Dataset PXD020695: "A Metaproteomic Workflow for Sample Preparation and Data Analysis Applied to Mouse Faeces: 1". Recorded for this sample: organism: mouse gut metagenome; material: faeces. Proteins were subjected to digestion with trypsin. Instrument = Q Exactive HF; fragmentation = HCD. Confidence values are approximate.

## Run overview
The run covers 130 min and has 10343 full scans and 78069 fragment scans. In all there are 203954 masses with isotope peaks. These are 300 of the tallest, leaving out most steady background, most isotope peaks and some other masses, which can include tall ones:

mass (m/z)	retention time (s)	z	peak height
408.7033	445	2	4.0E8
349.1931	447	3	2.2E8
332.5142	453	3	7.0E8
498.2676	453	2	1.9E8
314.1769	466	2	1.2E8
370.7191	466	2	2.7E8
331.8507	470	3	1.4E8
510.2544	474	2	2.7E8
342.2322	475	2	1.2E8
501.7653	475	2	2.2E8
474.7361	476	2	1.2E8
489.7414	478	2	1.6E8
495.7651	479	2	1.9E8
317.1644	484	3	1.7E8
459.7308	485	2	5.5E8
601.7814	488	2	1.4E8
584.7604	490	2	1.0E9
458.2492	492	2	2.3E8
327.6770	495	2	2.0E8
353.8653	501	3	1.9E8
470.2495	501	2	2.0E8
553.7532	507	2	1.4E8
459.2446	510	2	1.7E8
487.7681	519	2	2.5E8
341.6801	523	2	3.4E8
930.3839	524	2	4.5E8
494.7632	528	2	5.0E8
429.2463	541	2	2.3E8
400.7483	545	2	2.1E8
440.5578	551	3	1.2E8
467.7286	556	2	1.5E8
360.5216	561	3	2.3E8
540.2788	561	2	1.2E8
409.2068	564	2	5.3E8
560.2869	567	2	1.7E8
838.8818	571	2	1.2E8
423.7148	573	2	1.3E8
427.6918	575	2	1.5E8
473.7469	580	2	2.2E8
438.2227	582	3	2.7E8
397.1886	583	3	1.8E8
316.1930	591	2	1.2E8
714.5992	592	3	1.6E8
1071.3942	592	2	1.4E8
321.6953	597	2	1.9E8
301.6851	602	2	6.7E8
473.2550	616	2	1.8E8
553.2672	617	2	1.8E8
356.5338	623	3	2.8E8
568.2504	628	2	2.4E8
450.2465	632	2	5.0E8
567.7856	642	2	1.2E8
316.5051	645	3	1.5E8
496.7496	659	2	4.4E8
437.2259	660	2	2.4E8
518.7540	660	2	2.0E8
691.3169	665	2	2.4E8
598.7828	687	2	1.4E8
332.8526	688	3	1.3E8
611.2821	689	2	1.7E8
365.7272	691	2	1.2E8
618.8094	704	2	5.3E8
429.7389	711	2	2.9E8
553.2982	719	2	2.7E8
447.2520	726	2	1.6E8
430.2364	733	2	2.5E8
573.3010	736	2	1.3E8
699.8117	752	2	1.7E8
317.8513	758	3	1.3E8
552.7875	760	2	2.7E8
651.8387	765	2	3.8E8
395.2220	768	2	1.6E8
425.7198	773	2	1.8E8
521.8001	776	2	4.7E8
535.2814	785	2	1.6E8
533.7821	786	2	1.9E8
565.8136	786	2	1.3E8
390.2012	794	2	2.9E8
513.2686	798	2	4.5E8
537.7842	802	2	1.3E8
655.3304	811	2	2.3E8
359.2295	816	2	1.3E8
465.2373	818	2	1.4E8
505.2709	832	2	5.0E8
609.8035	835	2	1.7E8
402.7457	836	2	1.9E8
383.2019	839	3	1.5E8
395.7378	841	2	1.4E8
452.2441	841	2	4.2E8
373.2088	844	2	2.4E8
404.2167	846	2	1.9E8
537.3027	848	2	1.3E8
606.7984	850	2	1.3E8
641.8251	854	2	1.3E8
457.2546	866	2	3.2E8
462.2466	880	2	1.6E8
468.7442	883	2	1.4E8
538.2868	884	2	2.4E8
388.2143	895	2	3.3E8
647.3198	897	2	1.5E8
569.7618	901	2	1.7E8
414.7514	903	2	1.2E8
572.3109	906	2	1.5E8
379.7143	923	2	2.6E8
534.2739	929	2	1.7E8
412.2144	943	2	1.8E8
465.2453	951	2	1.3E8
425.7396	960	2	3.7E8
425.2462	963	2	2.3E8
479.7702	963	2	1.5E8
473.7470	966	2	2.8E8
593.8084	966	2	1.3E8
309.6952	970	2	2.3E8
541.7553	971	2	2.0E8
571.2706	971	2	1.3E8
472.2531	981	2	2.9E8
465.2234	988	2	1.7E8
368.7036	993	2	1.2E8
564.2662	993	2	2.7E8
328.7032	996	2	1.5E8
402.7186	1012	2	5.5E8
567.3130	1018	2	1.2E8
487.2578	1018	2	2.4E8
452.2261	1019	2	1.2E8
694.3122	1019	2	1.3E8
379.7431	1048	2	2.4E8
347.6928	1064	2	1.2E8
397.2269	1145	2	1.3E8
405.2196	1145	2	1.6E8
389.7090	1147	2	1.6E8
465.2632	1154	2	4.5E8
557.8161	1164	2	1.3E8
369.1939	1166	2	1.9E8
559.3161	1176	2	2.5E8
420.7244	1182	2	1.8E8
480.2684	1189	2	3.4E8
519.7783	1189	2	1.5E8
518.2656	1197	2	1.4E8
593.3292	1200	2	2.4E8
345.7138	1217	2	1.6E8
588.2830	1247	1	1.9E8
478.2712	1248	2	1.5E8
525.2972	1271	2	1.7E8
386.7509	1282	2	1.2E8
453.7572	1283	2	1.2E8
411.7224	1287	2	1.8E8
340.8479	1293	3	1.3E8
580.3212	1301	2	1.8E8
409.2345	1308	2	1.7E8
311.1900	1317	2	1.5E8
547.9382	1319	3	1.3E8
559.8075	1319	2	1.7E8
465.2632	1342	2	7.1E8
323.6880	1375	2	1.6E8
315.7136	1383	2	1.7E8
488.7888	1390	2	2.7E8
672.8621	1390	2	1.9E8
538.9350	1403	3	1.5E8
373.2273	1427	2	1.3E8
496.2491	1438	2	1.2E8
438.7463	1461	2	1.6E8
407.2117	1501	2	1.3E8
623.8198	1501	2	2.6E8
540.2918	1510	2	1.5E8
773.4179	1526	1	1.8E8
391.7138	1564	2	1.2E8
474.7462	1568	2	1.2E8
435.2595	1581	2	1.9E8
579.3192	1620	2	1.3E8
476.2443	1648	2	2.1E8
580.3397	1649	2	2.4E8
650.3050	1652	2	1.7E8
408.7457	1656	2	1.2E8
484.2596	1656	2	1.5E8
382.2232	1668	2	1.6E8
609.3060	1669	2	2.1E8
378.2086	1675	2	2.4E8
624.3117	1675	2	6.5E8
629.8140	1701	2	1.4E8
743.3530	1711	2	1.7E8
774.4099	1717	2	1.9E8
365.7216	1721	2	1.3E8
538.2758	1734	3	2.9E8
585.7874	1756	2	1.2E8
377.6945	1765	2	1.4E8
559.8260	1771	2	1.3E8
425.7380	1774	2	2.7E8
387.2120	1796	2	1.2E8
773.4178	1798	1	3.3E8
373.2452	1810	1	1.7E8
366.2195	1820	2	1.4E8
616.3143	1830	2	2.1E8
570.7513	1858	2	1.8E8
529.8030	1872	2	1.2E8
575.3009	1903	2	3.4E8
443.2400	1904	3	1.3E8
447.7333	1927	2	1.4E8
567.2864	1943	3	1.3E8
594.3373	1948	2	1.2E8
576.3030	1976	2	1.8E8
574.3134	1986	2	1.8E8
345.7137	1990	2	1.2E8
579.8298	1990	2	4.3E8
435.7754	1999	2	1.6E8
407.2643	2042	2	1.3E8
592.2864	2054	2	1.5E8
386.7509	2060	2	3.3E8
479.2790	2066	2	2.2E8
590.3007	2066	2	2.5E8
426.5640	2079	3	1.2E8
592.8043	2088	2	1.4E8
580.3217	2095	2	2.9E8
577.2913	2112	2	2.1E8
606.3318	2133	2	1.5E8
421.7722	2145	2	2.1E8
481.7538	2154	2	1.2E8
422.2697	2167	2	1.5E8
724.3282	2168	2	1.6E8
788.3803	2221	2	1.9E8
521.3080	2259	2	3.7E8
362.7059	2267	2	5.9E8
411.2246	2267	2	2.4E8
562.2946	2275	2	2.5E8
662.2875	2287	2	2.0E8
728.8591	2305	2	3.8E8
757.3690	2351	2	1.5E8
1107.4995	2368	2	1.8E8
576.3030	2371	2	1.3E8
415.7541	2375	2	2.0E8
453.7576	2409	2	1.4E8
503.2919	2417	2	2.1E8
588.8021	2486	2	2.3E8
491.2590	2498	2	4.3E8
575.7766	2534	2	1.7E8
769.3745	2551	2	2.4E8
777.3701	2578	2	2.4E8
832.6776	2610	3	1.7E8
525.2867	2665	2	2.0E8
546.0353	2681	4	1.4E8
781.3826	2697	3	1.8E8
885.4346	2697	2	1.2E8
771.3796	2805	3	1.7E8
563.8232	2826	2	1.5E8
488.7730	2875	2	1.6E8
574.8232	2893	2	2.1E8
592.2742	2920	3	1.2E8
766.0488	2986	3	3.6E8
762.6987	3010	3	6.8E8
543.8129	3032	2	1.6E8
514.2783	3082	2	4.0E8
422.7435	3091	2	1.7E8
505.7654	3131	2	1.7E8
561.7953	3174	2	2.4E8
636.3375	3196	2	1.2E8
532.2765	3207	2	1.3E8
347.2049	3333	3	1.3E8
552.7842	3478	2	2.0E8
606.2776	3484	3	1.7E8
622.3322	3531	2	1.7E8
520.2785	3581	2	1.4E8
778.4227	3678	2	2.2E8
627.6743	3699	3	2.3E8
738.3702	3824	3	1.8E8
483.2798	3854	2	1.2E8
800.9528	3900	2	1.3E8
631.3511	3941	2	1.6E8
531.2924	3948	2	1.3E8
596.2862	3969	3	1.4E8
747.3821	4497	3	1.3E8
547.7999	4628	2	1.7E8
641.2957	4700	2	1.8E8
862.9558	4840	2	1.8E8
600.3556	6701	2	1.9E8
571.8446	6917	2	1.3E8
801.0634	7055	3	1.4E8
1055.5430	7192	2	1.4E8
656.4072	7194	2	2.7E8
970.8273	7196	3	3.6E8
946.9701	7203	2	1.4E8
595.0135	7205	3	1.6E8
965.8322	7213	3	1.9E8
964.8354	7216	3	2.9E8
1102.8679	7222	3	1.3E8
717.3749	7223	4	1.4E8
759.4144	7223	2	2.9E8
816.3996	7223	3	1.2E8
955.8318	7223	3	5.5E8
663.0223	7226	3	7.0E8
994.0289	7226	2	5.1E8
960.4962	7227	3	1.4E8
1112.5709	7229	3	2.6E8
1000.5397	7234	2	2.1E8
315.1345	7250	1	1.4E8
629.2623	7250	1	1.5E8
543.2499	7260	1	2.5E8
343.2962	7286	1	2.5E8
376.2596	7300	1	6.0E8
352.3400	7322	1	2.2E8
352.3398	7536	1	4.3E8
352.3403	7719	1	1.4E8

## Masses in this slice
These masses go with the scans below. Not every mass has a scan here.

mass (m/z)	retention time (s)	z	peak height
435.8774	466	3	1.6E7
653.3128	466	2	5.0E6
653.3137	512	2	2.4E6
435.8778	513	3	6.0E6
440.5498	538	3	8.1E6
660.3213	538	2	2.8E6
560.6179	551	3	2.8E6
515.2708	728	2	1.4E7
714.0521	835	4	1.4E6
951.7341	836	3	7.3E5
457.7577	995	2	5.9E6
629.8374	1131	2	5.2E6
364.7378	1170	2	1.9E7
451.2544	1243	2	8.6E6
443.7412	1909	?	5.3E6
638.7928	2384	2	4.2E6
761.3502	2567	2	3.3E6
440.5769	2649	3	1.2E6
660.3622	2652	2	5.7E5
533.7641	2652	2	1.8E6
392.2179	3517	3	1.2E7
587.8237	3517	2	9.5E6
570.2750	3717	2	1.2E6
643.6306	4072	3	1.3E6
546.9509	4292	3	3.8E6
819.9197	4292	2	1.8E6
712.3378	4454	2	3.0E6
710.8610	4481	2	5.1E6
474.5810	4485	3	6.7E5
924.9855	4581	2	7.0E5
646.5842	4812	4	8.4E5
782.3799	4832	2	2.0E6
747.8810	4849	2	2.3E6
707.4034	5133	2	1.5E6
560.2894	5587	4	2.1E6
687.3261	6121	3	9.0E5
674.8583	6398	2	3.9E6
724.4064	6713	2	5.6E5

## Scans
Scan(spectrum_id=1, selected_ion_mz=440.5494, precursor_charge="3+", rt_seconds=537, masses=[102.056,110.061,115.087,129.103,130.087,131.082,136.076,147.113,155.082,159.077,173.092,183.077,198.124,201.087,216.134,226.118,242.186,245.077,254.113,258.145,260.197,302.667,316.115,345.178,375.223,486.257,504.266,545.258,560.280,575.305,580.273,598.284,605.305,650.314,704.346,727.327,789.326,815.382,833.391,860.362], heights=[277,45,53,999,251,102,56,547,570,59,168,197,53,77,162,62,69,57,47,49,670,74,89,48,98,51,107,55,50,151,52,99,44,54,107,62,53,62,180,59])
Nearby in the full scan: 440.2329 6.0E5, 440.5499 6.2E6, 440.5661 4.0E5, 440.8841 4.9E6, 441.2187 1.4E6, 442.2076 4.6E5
Labelled peaks: nothing assigned
Peptide: unknown

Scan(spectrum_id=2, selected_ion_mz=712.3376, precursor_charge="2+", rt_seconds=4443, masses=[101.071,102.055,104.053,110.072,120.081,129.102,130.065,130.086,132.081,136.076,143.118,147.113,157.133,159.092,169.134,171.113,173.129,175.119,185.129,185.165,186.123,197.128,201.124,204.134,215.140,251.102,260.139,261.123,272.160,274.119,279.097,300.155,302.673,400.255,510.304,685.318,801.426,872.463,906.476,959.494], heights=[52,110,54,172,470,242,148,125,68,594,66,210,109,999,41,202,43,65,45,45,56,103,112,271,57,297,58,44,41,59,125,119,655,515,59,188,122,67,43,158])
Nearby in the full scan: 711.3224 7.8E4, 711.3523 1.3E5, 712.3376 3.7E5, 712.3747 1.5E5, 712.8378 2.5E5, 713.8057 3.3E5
Labelled peaks: y1 147.113, y2 204.134, y4 400.255, y7 801.426, y8 872.463, y9 959.494, b2 279.097, y1-H2O 129.102, y1-NH3 130.086, y2-H2O 186.123, a2 251.102, PV-CO internal 169.134, PV internal 197.128, WS internal 274.119, imm(Q) 101.071, imm(Y) 136.076, imm(W) 159.092
Peptide: DYWSASWQPVGK (very strong)

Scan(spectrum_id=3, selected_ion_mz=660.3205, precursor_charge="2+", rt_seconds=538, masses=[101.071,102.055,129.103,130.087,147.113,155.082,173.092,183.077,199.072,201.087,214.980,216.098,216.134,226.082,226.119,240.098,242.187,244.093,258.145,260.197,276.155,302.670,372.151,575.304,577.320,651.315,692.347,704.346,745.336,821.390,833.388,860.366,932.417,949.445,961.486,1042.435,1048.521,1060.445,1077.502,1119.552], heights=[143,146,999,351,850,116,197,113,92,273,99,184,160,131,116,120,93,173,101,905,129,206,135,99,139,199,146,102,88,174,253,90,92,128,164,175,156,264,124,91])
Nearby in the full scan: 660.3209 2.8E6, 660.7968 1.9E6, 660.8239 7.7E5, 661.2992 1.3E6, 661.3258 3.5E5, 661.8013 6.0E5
Labelled peaks: nothing assigned
Peptide: unidentified

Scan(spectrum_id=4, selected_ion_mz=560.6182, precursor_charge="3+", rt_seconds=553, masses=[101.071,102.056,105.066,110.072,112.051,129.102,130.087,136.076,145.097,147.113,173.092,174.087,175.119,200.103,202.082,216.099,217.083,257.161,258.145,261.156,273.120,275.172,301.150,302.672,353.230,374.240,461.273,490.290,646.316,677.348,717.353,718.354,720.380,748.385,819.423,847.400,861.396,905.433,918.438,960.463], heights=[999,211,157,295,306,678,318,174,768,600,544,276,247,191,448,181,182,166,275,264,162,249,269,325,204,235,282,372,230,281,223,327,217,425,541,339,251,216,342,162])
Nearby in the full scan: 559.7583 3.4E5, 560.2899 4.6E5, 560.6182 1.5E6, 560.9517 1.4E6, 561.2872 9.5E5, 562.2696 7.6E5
Labelled peaks: y1 147.113, y2 275.172, y3 374.240, y7 861.396, y8 960.463, b3 353.230, b4 490.290, b6 720.380, y1-H2O 129.102, y1-NH3 130.087, y2-H2O 257.161, y2-NH3 258.145, imm(Q) 101.071, imm(E) 102.056, imm(H) 110.072
Peptide: RPVHTEVNEEDVQK (very strong)

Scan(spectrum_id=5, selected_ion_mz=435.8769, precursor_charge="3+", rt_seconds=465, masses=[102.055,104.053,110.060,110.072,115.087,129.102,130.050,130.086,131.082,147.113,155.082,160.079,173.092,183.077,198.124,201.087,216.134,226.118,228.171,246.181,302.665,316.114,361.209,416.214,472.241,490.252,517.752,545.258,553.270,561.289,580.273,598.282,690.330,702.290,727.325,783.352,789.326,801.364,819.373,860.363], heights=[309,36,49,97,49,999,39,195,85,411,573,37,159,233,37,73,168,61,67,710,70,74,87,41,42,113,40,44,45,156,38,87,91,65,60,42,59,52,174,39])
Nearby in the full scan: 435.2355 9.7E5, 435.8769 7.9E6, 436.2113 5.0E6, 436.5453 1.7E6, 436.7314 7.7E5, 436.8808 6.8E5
Labelled peaks: y1 147.113, y4 490.252, y5 561.289, y6 690.330, y7 819.373, y9^2+ 517.752, y10^2+ 553.270, b2 201.087, y1-H2O 129.102, y1-NH3 130.086, y4-H2O 472.241, y7-H2O 801.364, y11-NH3^2+ 580.273, b2-H2O 183.077, b6-H2O 598.282, b7-H2O 727.325, a1 102.055, a2 173.092, EAD internal 316.114, ASKE internal 416.214
Peptide: EAASKEEADDIK (very strong)

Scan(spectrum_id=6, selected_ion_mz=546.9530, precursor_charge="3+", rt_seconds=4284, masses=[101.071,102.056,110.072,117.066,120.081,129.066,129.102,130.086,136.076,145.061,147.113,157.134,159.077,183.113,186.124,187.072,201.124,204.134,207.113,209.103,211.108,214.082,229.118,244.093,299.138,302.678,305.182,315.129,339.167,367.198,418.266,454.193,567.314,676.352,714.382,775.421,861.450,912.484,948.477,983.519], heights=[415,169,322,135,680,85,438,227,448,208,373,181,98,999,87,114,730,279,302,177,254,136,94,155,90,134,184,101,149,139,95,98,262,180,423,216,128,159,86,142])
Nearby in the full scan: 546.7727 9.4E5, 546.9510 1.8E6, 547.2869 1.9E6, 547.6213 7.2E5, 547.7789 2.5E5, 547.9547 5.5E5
Labelled peaks: y1 147.113, y2 204.134, y3 305.182, y4 418.266, y6 676.352, y7 775.421, y8 912.484, y9 983.519, b2 229.118, y1-H2O 129.102, y1-NH3 130.086, y2-H2O 186.124, b2-H2O 211.108, b3-H2O 339.167, b4-H2O 454.193, a1 102.056, a2 201.124, QDA internal 315.129, imm(Q) 101.071, imm(H) 110.072
Peptide: EVQDAIAHVEELTGK (very strong)

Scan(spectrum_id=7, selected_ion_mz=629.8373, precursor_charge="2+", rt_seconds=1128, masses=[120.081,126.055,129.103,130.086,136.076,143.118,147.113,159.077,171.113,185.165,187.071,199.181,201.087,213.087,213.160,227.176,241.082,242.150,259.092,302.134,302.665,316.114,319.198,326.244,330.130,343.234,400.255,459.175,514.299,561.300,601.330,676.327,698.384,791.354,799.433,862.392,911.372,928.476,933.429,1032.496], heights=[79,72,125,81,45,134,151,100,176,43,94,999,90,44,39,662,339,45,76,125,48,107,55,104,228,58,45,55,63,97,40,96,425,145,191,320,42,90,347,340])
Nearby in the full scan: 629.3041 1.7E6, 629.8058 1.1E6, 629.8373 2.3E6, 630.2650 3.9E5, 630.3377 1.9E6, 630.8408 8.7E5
Labelled peaks: y1 147.113, y3 319.198, y5 561.300, y6 676.327, y7 791.354, y8 862.392, y9 933.429, y10 1032.496, b2 227.176, b3 326.244, y1-H2O 129.103, y1-NH3 130.086, a2 199.181, VA-CO internal 143.118, AD-CO internal 159.077, VA internal 171.113, IV-CO internal 185.165, AD internal 187.071, IV internal 213.160, VAA internal 242.150
Peptide: LIVAADDNQTAK (very strong)

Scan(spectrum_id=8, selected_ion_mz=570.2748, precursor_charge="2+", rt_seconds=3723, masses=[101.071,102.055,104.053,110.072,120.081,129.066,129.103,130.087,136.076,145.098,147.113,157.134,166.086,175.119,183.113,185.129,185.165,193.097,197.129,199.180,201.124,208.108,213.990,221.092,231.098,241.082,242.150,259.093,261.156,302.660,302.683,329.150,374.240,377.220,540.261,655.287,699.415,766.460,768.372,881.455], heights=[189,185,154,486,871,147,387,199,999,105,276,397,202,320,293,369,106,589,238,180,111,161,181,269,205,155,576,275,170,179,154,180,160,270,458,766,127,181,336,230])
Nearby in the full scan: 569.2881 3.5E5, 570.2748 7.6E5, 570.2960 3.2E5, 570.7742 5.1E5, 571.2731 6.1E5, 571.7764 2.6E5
Labelled peaks: y1 175.119, y4 540.261, y5 655.287, y6 768.372, y7 881.455, b2 259.093, b2-H2O 241.082, a1 102.055, a2 231.098, imm(M) 104.053, imm(Y) 136.076
Peptide: EELIDYAMR (strong)

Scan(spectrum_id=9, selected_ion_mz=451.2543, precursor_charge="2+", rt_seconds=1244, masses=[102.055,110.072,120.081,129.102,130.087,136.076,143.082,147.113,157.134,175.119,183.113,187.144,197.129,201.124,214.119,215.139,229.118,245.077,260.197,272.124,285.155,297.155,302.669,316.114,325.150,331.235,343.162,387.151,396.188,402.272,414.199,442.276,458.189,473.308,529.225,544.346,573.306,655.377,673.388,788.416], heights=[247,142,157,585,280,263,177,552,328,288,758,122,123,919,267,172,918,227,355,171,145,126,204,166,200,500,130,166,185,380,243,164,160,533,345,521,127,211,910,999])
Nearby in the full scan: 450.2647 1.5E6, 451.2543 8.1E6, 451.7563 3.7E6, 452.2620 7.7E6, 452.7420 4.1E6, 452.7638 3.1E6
Labelled peaks: nothing assigned
Peptide: unassigned

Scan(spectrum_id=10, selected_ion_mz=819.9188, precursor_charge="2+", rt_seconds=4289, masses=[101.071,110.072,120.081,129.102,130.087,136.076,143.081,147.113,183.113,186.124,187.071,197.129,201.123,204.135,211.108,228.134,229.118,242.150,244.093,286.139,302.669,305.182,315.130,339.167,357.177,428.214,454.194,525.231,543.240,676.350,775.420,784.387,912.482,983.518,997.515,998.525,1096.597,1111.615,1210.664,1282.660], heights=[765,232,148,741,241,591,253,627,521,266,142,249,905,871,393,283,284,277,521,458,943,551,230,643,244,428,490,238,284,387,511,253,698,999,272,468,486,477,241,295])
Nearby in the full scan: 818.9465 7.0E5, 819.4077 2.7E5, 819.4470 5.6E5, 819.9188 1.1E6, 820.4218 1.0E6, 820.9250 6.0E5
Same neutral mass as scan 6, at another charge and at about the same time. Shared peaks include scan 6's b2, y1, y2, y3, y6, y7, y8 and y9.
Labelled peaks: y1 147.113, y2 204.135, y3 305.182, y6 676.350, y7 775.420, y8 912.482, y9 983.518, y10 1096.597, y12 1282.660, b2 229.118, b3 357.177, b5 543.240, y1-H2O 129.102, y1-NH3 130.087, y2-H2O 186.124, b2-H2O 211.108, b3-H2O 339.167, b4-H2O 454.194, b5-H2O 525.231, a2 201.123, DA internal 187.071, VQ internal 228.134, QD internal 244.093, QDA internal 315.130, QDAI internal 428.214, imm(Q) 101.071, imm(H) 110.072
Peptide: EVQDAIAHVEELTGK (strong)

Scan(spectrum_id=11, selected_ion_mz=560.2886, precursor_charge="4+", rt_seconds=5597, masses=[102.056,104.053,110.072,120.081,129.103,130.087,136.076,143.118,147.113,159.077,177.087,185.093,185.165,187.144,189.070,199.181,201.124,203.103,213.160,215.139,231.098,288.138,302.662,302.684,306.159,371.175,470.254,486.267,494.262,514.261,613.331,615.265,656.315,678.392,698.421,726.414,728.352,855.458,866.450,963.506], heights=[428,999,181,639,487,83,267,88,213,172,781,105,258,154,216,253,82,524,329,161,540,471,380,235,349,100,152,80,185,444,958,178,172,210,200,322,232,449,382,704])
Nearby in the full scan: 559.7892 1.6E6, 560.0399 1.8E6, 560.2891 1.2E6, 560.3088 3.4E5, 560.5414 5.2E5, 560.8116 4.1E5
Labelled peaks: y1 147.113, y3 470.254, y5 656.315, y7 866.450, y8 963.506, b4 514.261, b5 613.331, b6 726.414, b7 855.458, y1-H2O 129.103, y1-NH3 130.087, a4 486.267, a6 698.421, MGV internal 288.138, PPIAD internal 494.262, imm(E) 102.056, imm(M) 104.053, imm(H) 110.072
Peptide: LRDEVIEMGVMPPIADWHK isolated at M+2 (very strong)

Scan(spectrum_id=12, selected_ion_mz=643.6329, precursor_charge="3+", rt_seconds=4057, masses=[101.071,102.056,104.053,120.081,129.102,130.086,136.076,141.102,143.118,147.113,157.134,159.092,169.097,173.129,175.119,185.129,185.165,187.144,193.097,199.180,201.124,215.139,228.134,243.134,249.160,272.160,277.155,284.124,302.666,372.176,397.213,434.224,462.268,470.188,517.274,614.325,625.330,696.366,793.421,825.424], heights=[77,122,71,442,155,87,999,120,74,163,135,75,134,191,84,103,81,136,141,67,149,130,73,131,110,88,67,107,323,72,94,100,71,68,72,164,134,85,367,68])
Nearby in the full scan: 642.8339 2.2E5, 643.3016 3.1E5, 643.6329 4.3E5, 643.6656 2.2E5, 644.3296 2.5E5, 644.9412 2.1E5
Labelled peaks: y1 175.119, y4 462.268, y5 625.330, y6 696.366, y7 793.421, y7^2+ 397.213, b2 243.134, b3 372.176, a2 215.139, PGE internal 284.124, PGEEG internal 470.188, imm(E) 102.056, imm(M) 104.053, imm(Y) 136.076
Peptide: LEEMPGEEGYPAYLSSR isolated at M+1 (strong)

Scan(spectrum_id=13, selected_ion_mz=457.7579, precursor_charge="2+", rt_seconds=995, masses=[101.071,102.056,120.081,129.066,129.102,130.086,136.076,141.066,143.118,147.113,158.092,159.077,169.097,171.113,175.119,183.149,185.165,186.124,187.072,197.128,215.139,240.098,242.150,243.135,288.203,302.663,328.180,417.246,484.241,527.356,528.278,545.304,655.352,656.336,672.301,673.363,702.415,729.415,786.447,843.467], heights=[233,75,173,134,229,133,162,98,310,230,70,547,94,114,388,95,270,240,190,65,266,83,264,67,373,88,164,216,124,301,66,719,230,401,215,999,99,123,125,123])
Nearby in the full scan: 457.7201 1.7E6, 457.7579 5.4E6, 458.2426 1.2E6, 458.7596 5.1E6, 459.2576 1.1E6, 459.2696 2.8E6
Labelled peaks: y1 175.119, y2 288.203, y3 417.246, y4 545.304, y5 673.363, y6 786.447, y7 843.467, b2 129.066, b3 242.150, y1-NH3 158.092, y4-NH3 528.278, y5-H2O 655.352, y5-NH3 656.336, y5-H2O^2+ 328.180, a2 101.071, GI-CO internal 143.118, GI internal 171.113, EI-CO internal 215.139, EI internal 243.135, imm(E) 102.056
Peptide: AGIQQEIR (very strong)

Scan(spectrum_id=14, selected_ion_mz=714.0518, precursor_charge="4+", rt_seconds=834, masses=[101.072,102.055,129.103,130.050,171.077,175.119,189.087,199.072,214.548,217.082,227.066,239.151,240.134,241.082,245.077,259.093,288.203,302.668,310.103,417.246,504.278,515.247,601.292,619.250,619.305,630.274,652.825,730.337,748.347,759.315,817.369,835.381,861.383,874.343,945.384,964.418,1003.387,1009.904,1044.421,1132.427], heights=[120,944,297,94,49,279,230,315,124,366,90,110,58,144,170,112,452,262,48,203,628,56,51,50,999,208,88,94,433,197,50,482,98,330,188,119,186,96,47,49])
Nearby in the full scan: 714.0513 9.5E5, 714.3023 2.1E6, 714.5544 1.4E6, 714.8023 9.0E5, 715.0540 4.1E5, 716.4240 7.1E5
Labelled peaks: y1 175.119, y2 288.203, y3 417.246, y4 504.278, y5 619.305, y6 748.347, y7 835.381, y8 964.418, y14^2+ 861.383, b4 515.247, b5 630.274, b6 759.315, b7 874.343, b8 1003.387, b9 1132.427, b15^2+ 945.384, b16^2+ 1009.904, y5-H2O 601.292, y6-H2O 730.337, y7-H2O 817.369, b2-H2O 239.151, b2-NH3 240.134, b17-H2O^2+ 1044.421, ES-CO internal 189.087, ES-H2O internal 199.072, ES internal 217.082, ED-H2O internal 227.066, EE-H2O internal 241.082, ED internal 245.077, EE internal 259.093, imm(Q) 101.072, imm(E) 102.055
Peptide: KQEEDEDEEQQRESEESEDSELR (very strong)

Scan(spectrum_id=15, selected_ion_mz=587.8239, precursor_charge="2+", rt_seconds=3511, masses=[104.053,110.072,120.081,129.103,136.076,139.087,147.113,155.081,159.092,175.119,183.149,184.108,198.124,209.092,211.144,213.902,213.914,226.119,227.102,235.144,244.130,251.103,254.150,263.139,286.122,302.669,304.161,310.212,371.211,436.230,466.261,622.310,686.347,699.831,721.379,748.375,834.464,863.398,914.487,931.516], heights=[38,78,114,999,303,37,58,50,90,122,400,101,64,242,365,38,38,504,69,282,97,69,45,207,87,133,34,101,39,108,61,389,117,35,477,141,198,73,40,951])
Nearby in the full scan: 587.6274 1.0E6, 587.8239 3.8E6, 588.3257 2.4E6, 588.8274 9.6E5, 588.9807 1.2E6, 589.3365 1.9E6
Labelled peaks: y1 175.119, y3 436.230, y4 622.310, y5 721.379, y6 834.464, y7 931.516, y7^2+ 466.261, b2 244.130, y7-NH3 914.487, b2-H2O 226.119, b2-NH3 227.102, PL-CO internal 183.149, PL internal 211.144, PLV internal 310.212, imm(F) 120.081, imm(W) 159.092
Peptide: DKPLVWFNR (strong)

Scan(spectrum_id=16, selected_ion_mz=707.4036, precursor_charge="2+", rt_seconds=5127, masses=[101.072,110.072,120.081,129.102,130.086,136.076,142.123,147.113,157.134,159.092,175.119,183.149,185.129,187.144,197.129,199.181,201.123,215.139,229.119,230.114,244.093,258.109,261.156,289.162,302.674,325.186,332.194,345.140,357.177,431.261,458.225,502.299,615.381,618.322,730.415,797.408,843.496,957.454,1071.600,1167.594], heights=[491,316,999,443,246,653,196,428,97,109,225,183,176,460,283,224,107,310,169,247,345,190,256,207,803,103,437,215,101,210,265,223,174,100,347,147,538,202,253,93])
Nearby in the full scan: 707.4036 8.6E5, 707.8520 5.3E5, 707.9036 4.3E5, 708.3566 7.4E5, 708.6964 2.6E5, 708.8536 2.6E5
Labelled peaks: y1 147.113, y2 261.156, y3 332.194, y4 431.261, y5 502.299, y6 615.381, y7 730.415, y8 843.496, y10 1071.600, b2 215.139, b4 458.225, y1-H2O 129.102, y1-NH3 130.086, b2-H2O 197.129, b3-H2O 325.186, a2 187.144, TQD internal 345.140, QDI internal 357.177, imm(Q) 101.072
Peptide: LTQDILDLAVANK (very strong)

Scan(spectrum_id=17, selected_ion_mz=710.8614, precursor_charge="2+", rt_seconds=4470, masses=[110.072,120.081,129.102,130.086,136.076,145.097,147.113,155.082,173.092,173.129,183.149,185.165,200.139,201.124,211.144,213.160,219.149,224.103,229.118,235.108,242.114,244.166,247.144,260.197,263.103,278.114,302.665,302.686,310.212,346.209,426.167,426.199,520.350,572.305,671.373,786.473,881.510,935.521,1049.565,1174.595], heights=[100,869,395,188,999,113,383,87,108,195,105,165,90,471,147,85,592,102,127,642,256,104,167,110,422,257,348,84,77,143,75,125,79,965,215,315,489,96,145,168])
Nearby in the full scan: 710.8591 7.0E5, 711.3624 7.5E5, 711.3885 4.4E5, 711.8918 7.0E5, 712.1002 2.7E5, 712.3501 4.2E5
Labelled peaks: y1 147.113, y3 346.209, y5 572.305, y6 671.373, y8 881.510, b2 263.103, b3 426.167, y1-H2O 129.102, y1-NH3 130.086, a2 235.108, PL-CO internal 183.149, LV-CO internal 185.165, PL internal 211.144, LV internal 213.160, YN internal 278.114, PLV internal 310.212, PEAQ internal 426.199, imm(F) 120.081, imm(Y) 136.076
Peptide: DFYNPLVPEAQK (very strong)

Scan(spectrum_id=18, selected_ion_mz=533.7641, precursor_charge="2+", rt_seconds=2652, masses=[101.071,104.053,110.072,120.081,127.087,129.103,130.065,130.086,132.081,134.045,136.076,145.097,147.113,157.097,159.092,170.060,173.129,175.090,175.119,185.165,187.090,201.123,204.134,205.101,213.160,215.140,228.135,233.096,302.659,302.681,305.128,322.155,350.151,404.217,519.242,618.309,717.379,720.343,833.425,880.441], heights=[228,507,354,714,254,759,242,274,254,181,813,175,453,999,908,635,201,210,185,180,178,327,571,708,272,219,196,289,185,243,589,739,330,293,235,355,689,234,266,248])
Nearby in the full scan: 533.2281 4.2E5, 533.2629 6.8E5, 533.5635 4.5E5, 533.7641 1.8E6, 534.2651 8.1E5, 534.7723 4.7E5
Labelled peaks: y1 147.113, y2 204.134, y4 404.217, y5 519.242, y6 618.309, y7 717.379, y8 880.441, b2 350.151, y1-H2O 129.103, y1-NH3 130.086, a2 322.155, imm(Y) 136.076, imm(W) 159.092
Peptide: WYVVDAEGK (very strong)

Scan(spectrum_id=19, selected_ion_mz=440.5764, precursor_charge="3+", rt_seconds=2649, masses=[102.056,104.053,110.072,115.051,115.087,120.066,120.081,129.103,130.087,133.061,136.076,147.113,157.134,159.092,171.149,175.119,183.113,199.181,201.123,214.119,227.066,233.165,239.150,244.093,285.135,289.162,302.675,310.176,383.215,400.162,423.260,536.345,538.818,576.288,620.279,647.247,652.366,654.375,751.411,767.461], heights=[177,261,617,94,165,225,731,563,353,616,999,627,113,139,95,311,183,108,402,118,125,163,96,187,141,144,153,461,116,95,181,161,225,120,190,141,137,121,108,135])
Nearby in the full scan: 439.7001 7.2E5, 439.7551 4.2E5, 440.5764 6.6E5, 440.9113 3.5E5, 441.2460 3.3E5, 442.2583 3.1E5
Labelled peaks: y1 147.113, y2 310.176, y3 423.260, y4 536.345, y9^2+ 538.818, b2 244.093, y1-H2O 129.103, y1-NH3 130.087, b2-NH3 227.066, imm(M) 104.053, imm(Y) 136.076
Peptide: DQVRPGMLIYK (strong)

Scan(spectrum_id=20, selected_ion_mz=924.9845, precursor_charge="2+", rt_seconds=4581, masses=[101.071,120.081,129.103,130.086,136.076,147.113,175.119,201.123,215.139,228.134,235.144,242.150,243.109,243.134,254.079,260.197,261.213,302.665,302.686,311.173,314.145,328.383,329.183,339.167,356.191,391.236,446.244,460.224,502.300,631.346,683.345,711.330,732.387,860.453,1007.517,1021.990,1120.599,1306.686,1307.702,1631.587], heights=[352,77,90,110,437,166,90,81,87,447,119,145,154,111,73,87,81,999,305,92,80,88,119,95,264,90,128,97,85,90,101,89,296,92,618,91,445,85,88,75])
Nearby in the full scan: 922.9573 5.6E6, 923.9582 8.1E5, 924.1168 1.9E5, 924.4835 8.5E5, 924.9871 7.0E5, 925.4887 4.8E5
Labelled peaks: y1 147.113, y2 260.197, y4 502.300, y5 631.346, y6 732.387, y7 860.453, y8 1007.517, y9 1120.599, y11 1306.686, b2 228.134, b3 356.191, y1-H2O 129.103, y1-NH3 130.086, b3-NH3 339.167, b7-NH3 711.330, QL internal 242.150, NQ internal 243.109, NQA internal 314.145, imm(Q) 101.071, imm(F) 120.081
Peptide: LNQADSVIFQTENQLK isolated at M+1 (very strong)

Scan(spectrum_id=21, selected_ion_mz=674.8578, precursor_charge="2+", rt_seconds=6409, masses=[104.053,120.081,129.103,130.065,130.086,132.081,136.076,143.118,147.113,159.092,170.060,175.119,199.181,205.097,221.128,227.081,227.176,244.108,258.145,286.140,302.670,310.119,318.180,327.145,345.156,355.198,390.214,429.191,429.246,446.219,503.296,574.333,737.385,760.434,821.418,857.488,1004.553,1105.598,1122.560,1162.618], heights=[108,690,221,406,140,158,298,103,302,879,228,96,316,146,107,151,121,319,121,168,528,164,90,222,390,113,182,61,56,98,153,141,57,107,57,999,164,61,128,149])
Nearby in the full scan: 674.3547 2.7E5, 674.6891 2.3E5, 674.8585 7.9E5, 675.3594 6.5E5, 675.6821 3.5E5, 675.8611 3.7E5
Labelled peaks: y1 147.113, y3 390.214, y4 503.296, y5 574.333, y7 760.434, y8 857.488, y8^2+ 429.246, y9 1004.553, y10 1105.598, y11 1162.618, b2 244.108, b3 345.156, y1-H2O 129.103, y1-NH3 130.086, b3-H2O 327.145, SVA internal 258.145, PSVA internal 355.198, imm(F) 120.081, imm(W) 159.092
Peptide: WGTFPSVALGWK (very strong)

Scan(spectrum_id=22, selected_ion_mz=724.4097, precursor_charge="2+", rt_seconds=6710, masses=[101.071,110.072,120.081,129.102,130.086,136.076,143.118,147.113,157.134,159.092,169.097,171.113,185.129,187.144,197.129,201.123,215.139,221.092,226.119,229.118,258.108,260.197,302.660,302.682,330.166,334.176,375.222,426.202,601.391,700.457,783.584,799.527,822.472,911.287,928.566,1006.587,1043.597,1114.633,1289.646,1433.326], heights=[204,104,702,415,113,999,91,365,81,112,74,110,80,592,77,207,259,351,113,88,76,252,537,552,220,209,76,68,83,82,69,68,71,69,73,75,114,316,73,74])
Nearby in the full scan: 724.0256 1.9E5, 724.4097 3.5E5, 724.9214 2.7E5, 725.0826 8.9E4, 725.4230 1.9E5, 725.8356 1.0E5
Labelled peaks: y1 147.113, y2 260.197, y3 375.222, y5 601.391, y6 700.457, y7 799.527, y8 928.566, y9 1043.597, y10 1114.633, b2 221.092, b3 334.176, y1-H2O 129.102, y1-NH3 130.086, imm(Y) 136.076
Peptide: YGIADEVVLLDIK (very strong)

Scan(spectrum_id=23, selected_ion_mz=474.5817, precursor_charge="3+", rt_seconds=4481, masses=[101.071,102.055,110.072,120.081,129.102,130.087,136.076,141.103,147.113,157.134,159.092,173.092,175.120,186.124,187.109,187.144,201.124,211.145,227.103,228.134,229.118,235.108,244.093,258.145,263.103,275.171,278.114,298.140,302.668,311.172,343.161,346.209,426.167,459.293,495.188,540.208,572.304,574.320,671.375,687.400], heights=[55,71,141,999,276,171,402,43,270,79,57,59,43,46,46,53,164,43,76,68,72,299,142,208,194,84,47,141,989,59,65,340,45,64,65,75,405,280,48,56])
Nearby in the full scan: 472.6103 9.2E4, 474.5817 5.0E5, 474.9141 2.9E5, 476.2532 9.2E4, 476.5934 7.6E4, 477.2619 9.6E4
Labelled peaks: y1 147.113, y2 275.171, y3 346.209, y5 572.304, y6 671.375, b2 263.103, b3 426.167, b4 540.208, y1-H2O 129.102, y1-NH3 130.087, y2-NH3 258.145, a2 235.108, PL internal 211.145, PE internal 227.103, YN internal 278.114, PEA internal 298.140, imm(Q) 101.071, imm(E) 102.055, imm(F) 120.081, imm(Y) 136.076
Peptide: DFYNPLVPEAQK isolated at M+1 (strong)
Probably co-isolated: NEVSSFALDIAQK (3+), giving b2 244.093, b3 343.161, y4 459.293, y5 574.320, y6 687.400

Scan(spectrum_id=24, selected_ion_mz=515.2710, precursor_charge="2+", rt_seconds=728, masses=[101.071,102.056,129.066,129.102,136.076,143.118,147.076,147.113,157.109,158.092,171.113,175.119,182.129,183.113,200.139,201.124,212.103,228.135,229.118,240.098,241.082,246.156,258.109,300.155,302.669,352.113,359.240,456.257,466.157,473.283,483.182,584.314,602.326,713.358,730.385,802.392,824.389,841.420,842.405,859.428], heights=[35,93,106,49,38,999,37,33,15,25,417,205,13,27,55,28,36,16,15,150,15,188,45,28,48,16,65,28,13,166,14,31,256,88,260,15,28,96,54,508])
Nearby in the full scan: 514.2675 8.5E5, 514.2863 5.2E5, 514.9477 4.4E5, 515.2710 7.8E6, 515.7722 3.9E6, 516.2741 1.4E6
Labelled peaks: y1 175.119, y2 246.156, y3 359.240, y4 473.283, y5 602.326, y6 730.385, y7 859.428, b2 171.113, b3 300.155, y1-H2O 157.109, y1-NH3 158.092, y4-NH3 456.257, y5-H2O 584.314, y6-NH3 713.358, y7-H2O 841.420, y7-NH3 842.405, a2 143.118, NL-CO internal 200.139, VE-CO internal 201.124, NL internal 228.135, VE internal 229.118, EQ-H2O internal 240.098, EQ internal 258.109, imm(Q) 101.071, imm(E) 102.056
Peptide: AVEQENLAR (very strong)

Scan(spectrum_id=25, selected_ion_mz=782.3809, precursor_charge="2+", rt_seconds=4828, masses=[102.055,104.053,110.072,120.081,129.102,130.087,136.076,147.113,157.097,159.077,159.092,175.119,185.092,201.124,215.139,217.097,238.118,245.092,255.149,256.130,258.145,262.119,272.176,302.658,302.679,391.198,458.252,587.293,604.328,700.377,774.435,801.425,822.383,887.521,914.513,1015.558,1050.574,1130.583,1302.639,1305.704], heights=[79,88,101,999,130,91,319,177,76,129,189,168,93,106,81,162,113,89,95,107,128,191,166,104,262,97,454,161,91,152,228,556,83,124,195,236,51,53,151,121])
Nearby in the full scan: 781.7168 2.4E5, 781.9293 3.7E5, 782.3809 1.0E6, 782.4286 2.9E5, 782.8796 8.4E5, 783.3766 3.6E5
Labelled peaks: y1 175.119, y3 458.252, y5 700.377, y6 801.425, y7 914.513, y8 1015.558, y9 1130.583, y11 1302.639, b2 262.119, b2-NH3 245.092, TV internal 201.124, TI internal 215.139, imm(F) 120.081, imm(W) 159.092
Peptide: FNDGDTITVE[Methyl]PWR (weak)

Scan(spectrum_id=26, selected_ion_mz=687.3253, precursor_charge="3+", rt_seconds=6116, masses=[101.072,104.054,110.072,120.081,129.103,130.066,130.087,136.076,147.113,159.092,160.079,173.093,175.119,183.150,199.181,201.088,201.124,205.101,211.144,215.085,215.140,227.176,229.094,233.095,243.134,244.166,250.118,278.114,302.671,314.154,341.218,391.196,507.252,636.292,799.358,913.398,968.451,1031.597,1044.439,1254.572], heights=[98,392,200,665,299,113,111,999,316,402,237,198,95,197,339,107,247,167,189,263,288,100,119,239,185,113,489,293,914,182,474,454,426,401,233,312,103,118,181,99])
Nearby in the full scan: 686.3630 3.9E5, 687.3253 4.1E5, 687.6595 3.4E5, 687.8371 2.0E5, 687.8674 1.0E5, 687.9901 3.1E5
Labelled peaks: y1 175.119, y5 507.252, y6 636.292, y7 799.358, y8 913.398, y9 1044.439, y11 1254.572, b2 278.114, b3 391.196, a2 250.118, PL-CO internal 183.150, PL internal 211.144, imm(M) 104.054, imm(Y) 136.076, imm(W) 159.092
Peptide: NYLWAASPLMNYESTGSR (very strong)

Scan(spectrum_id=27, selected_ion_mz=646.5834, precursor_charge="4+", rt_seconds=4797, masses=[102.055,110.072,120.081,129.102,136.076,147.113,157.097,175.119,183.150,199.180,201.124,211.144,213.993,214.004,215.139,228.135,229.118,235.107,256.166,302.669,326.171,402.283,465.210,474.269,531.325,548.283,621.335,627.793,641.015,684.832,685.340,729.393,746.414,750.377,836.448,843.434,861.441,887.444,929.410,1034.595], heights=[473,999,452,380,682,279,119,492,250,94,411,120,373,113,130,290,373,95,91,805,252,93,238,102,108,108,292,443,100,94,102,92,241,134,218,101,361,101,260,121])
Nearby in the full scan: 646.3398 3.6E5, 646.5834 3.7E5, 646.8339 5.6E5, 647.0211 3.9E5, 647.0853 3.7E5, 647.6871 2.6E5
Labelled peaks: y1 147.113, y3 402.283, y4 531.325, y6 746.414, y7 861.441, b4 548.283, b5 685.340, b5^3+ 229.118, b7 929.410, b7^2+ 465.210, b10^2+ 627.793, y1-H2O 129.102, y6-NH3 729.393, y7-H2O 843.434, PI-CO internal 183.150, PI internal 211.144, DPI internal 326.171, imm(E) 102.055, imm(H) 110.072, imm(Y) 136.076
Peptide: YRLDHEDPIDILEIDNTEVRK (strong)

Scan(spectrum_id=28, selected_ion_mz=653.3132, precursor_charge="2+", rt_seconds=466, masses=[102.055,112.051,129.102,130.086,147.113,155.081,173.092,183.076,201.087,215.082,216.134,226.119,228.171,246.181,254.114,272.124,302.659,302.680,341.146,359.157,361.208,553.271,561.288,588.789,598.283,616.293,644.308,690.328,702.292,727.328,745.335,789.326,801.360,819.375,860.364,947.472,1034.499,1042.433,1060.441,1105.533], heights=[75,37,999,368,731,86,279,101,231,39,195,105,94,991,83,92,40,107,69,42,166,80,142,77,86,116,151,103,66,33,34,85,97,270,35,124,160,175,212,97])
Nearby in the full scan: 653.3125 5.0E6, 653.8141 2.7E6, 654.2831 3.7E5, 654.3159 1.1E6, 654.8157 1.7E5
The same neutral mass as scan 5, at another charge and at about the same time. Recurring here: scan 5's b2, y1, y5, y6, y7 and y10^2+.
Labelled peaks: y1 147.113, y5 561.288, y6 690.328, y7 819.375, y8 947.472, y9 1034.499, y10 1105.533, y10^2+ 553.271, y11^2+ 588.789, b2 201.087, b3 272.124, b4 359.157, b6 616.293, b7 745.335, y1-H2O 129.102, y1-NH3 130.086, y7-H2O 801.360, b2-H2O 183.076, b3-H2O 254.114, b4-H2O 341.146, b6-H2O 598.283, b7-H2O 727.328, a1 102.055, a2 173.092, prec-H2O^2+ 644.308, SK internal 216.134
Peptide: EAASKEEADDIK (very strong)

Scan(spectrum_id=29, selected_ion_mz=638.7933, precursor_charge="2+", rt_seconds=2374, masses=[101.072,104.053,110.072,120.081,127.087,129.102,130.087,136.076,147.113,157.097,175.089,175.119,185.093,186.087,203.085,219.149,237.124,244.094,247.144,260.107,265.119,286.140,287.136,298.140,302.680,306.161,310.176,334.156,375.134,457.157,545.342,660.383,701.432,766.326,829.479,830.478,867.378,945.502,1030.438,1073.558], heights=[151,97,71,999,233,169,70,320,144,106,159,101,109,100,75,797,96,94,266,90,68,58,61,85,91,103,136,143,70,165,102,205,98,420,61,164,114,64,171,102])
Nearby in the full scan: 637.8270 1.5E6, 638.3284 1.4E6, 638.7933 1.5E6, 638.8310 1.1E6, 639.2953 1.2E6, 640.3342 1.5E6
Labelled peaks: y1 147.113, y2 310.176, y6 766.326, y7 867.378, y8 1030.438, b2 247.144, y1-H2O 129.102, y1-NH3 130.087, a2 219.149, YT-CO internal 237.124, YT internal 265.119, PEDD internal 457.157, imm(F) 120.081, imm(Y) 136.076
Peptide: FVYTPEDDYK (very strong)

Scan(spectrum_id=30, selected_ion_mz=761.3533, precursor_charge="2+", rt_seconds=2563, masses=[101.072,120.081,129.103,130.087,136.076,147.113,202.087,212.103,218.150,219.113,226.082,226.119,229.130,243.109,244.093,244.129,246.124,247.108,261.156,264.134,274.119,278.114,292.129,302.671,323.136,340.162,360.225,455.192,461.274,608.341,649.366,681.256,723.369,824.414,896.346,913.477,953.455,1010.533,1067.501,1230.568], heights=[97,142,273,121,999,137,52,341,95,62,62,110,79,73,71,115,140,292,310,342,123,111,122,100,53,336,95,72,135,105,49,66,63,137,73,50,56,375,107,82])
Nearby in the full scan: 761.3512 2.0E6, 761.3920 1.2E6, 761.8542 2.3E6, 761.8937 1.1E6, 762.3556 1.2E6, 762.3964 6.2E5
Labelled peaks: y1 147.113, y2 261.156, y3 360.225, y4 461.274, y5 608.341, y6 723.369, y7 824.414, y8 953.455, y9 1067.501, y10 1230.568, b2 292.129, b3 455.192, y1-H2O 129.103, y1-NH3 130.087, y2-NH3 244.129, b2-H2O 274.119, b5-NH3 681.256, b7-H2O 896.346, a1 101.072, a2 264.134, NE-H2O internal 226.082, NE internal 244.093, YN internal 278.114, imm(F) 120.081, imm(Y) 136.076
Peptide: QYYNETDFTVNK (strong)

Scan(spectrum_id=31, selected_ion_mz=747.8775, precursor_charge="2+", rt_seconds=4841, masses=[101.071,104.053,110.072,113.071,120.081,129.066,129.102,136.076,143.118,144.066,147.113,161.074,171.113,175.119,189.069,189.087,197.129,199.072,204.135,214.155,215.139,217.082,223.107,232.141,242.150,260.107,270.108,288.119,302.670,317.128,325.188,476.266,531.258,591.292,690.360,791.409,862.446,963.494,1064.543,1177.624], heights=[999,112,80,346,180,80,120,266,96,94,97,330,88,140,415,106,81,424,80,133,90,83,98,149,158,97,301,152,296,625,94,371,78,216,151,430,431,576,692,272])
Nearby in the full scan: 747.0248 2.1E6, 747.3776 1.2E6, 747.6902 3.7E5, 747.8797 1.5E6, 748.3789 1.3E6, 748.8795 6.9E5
Labelled peaks: y1 175.119, y2 232.141, y4 476.266, y5 591.292, y6 690.360, y7 791.409, y8 862.446, y9 963.494, y10 1064.543, y11 1177.624, b2 189.069, b3 317.128, b5 531.258, a2 161.074, LG-CO internal 143.118, LG internal 171.113, LT-H2O internal 197.129, QL-CO internal 214.155, LT internal 215.139, QL internal 242.150, MQ internal 260.107, imm(Q) 101.071, imm(M) 104.053
Peptide: GMQLTTATVDMLGR isolated at M+1 (very strong)

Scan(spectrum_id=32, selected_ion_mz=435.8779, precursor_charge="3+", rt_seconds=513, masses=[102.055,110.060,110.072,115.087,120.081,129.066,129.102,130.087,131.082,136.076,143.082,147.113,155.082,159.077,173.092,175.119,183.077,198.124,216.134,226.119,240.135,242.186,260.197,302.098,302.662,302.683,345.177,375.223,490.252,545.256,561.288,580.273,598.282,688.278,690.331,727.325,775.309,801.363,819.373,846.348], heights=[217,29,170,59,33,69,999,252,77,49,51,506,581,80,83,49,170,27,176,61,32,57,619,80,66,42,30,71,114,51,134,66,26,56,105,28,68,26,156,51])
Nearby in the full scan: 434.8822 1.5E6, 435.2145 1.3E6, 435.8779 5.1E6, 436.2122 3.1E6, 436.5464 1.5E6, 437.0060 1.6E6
The same neutral mass as scan 28, in a different charge state. The peaks in common include scan 28's y1, y5, y6 and y7.
Labelled peaks: y1 147.113, y2 260.197, y3 375.223, y4 490.252, y5 561.288, y6 690.331, y7 819.373, y1-H2O 129.102, y1-NH3 130.087, y2-H2O 242.186, y7-H2O 801.363, y11-NH3^2+ 580.273, b2-H2O 183.077, b6-H2O 598.282, b7-H2O 727.325, a1 102.055, a2 173.092, AA-CO internal 115.087, AS-CO internal 131.082, AA internal 143.082, AS internal 159.077, SK-H2O internal 198.124, SK internal 216.134, ADD internal 302.098, SKE internal 345.177
Peptide: EAASKEEADDIK (very strong)

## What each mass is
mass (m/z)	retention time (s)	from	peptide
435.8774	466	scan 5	EAASKEEADDIK
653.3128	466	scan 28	EAASKEEADDIK
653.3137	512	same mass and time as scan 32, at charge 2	EAASKEEADDIK
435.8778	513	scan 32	EAASKEEADDIK
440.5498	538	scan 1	not assigned
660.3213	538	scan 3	not assigned
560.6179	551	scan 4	RPVHTEVNEEDVQK
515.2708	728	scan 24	AVEQENLAR
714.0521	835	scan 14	KQEEDEDEEQQRESEESEDSELR
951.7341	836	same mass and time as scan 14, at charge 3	KQEEDEDEEQQRESEESEDSELR
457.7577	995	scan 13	AGIQQEIR
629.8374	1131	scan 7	LIVAADDNQTAK
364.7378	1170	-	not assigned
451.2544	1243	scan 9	not assigned
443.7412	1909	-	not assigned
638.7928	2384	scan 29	FVYTPEDDYK
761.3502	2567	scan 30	QYYNETDFTVNK
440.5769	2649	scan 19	DQVRPGMLIYK
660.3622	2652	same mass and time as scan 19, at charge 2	DQVRPGMLIYK
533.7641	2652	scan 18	WYVVDAEGK
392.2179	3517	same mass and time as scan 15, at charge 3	DKPLVWFNR
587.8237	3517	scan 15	DKPLVWFNR
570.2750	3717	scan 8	EELIDYAMR
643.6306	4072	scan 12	LEEMPGEEGYPAYLSSR isolated at M+1
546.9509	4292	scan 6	EVQDAIAHVEELTGK
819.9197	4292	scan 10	EVQDAIAHVEELTGK
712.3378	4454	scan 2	DYWSASWQPVGK
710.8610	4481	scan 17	DFYNPLVPEAQK
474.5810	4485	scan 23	DFYNPLVPEAQK isolated at M+1
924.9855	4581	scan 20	LNQADSVIFQTENQLK isolated at M+1
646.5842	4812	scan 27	YRLDHEDPIDILEIDNTEVRK
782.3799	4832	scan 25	FNDGDTITVE[Methyl]PWR (uncertain)
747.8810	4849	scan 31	GMQLTTATVDMLGR isolated at M+1
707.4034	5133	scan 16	LTQDILDLAVANK
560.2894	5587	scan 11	LRDEVIEMGVMPPIADWHK isolated at M+2
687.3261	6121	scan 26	NYLWAASPLMNYESTGSR
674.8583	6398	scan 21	WGTFPSVALGWK
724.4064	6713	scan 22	YGIADEVVLLDIK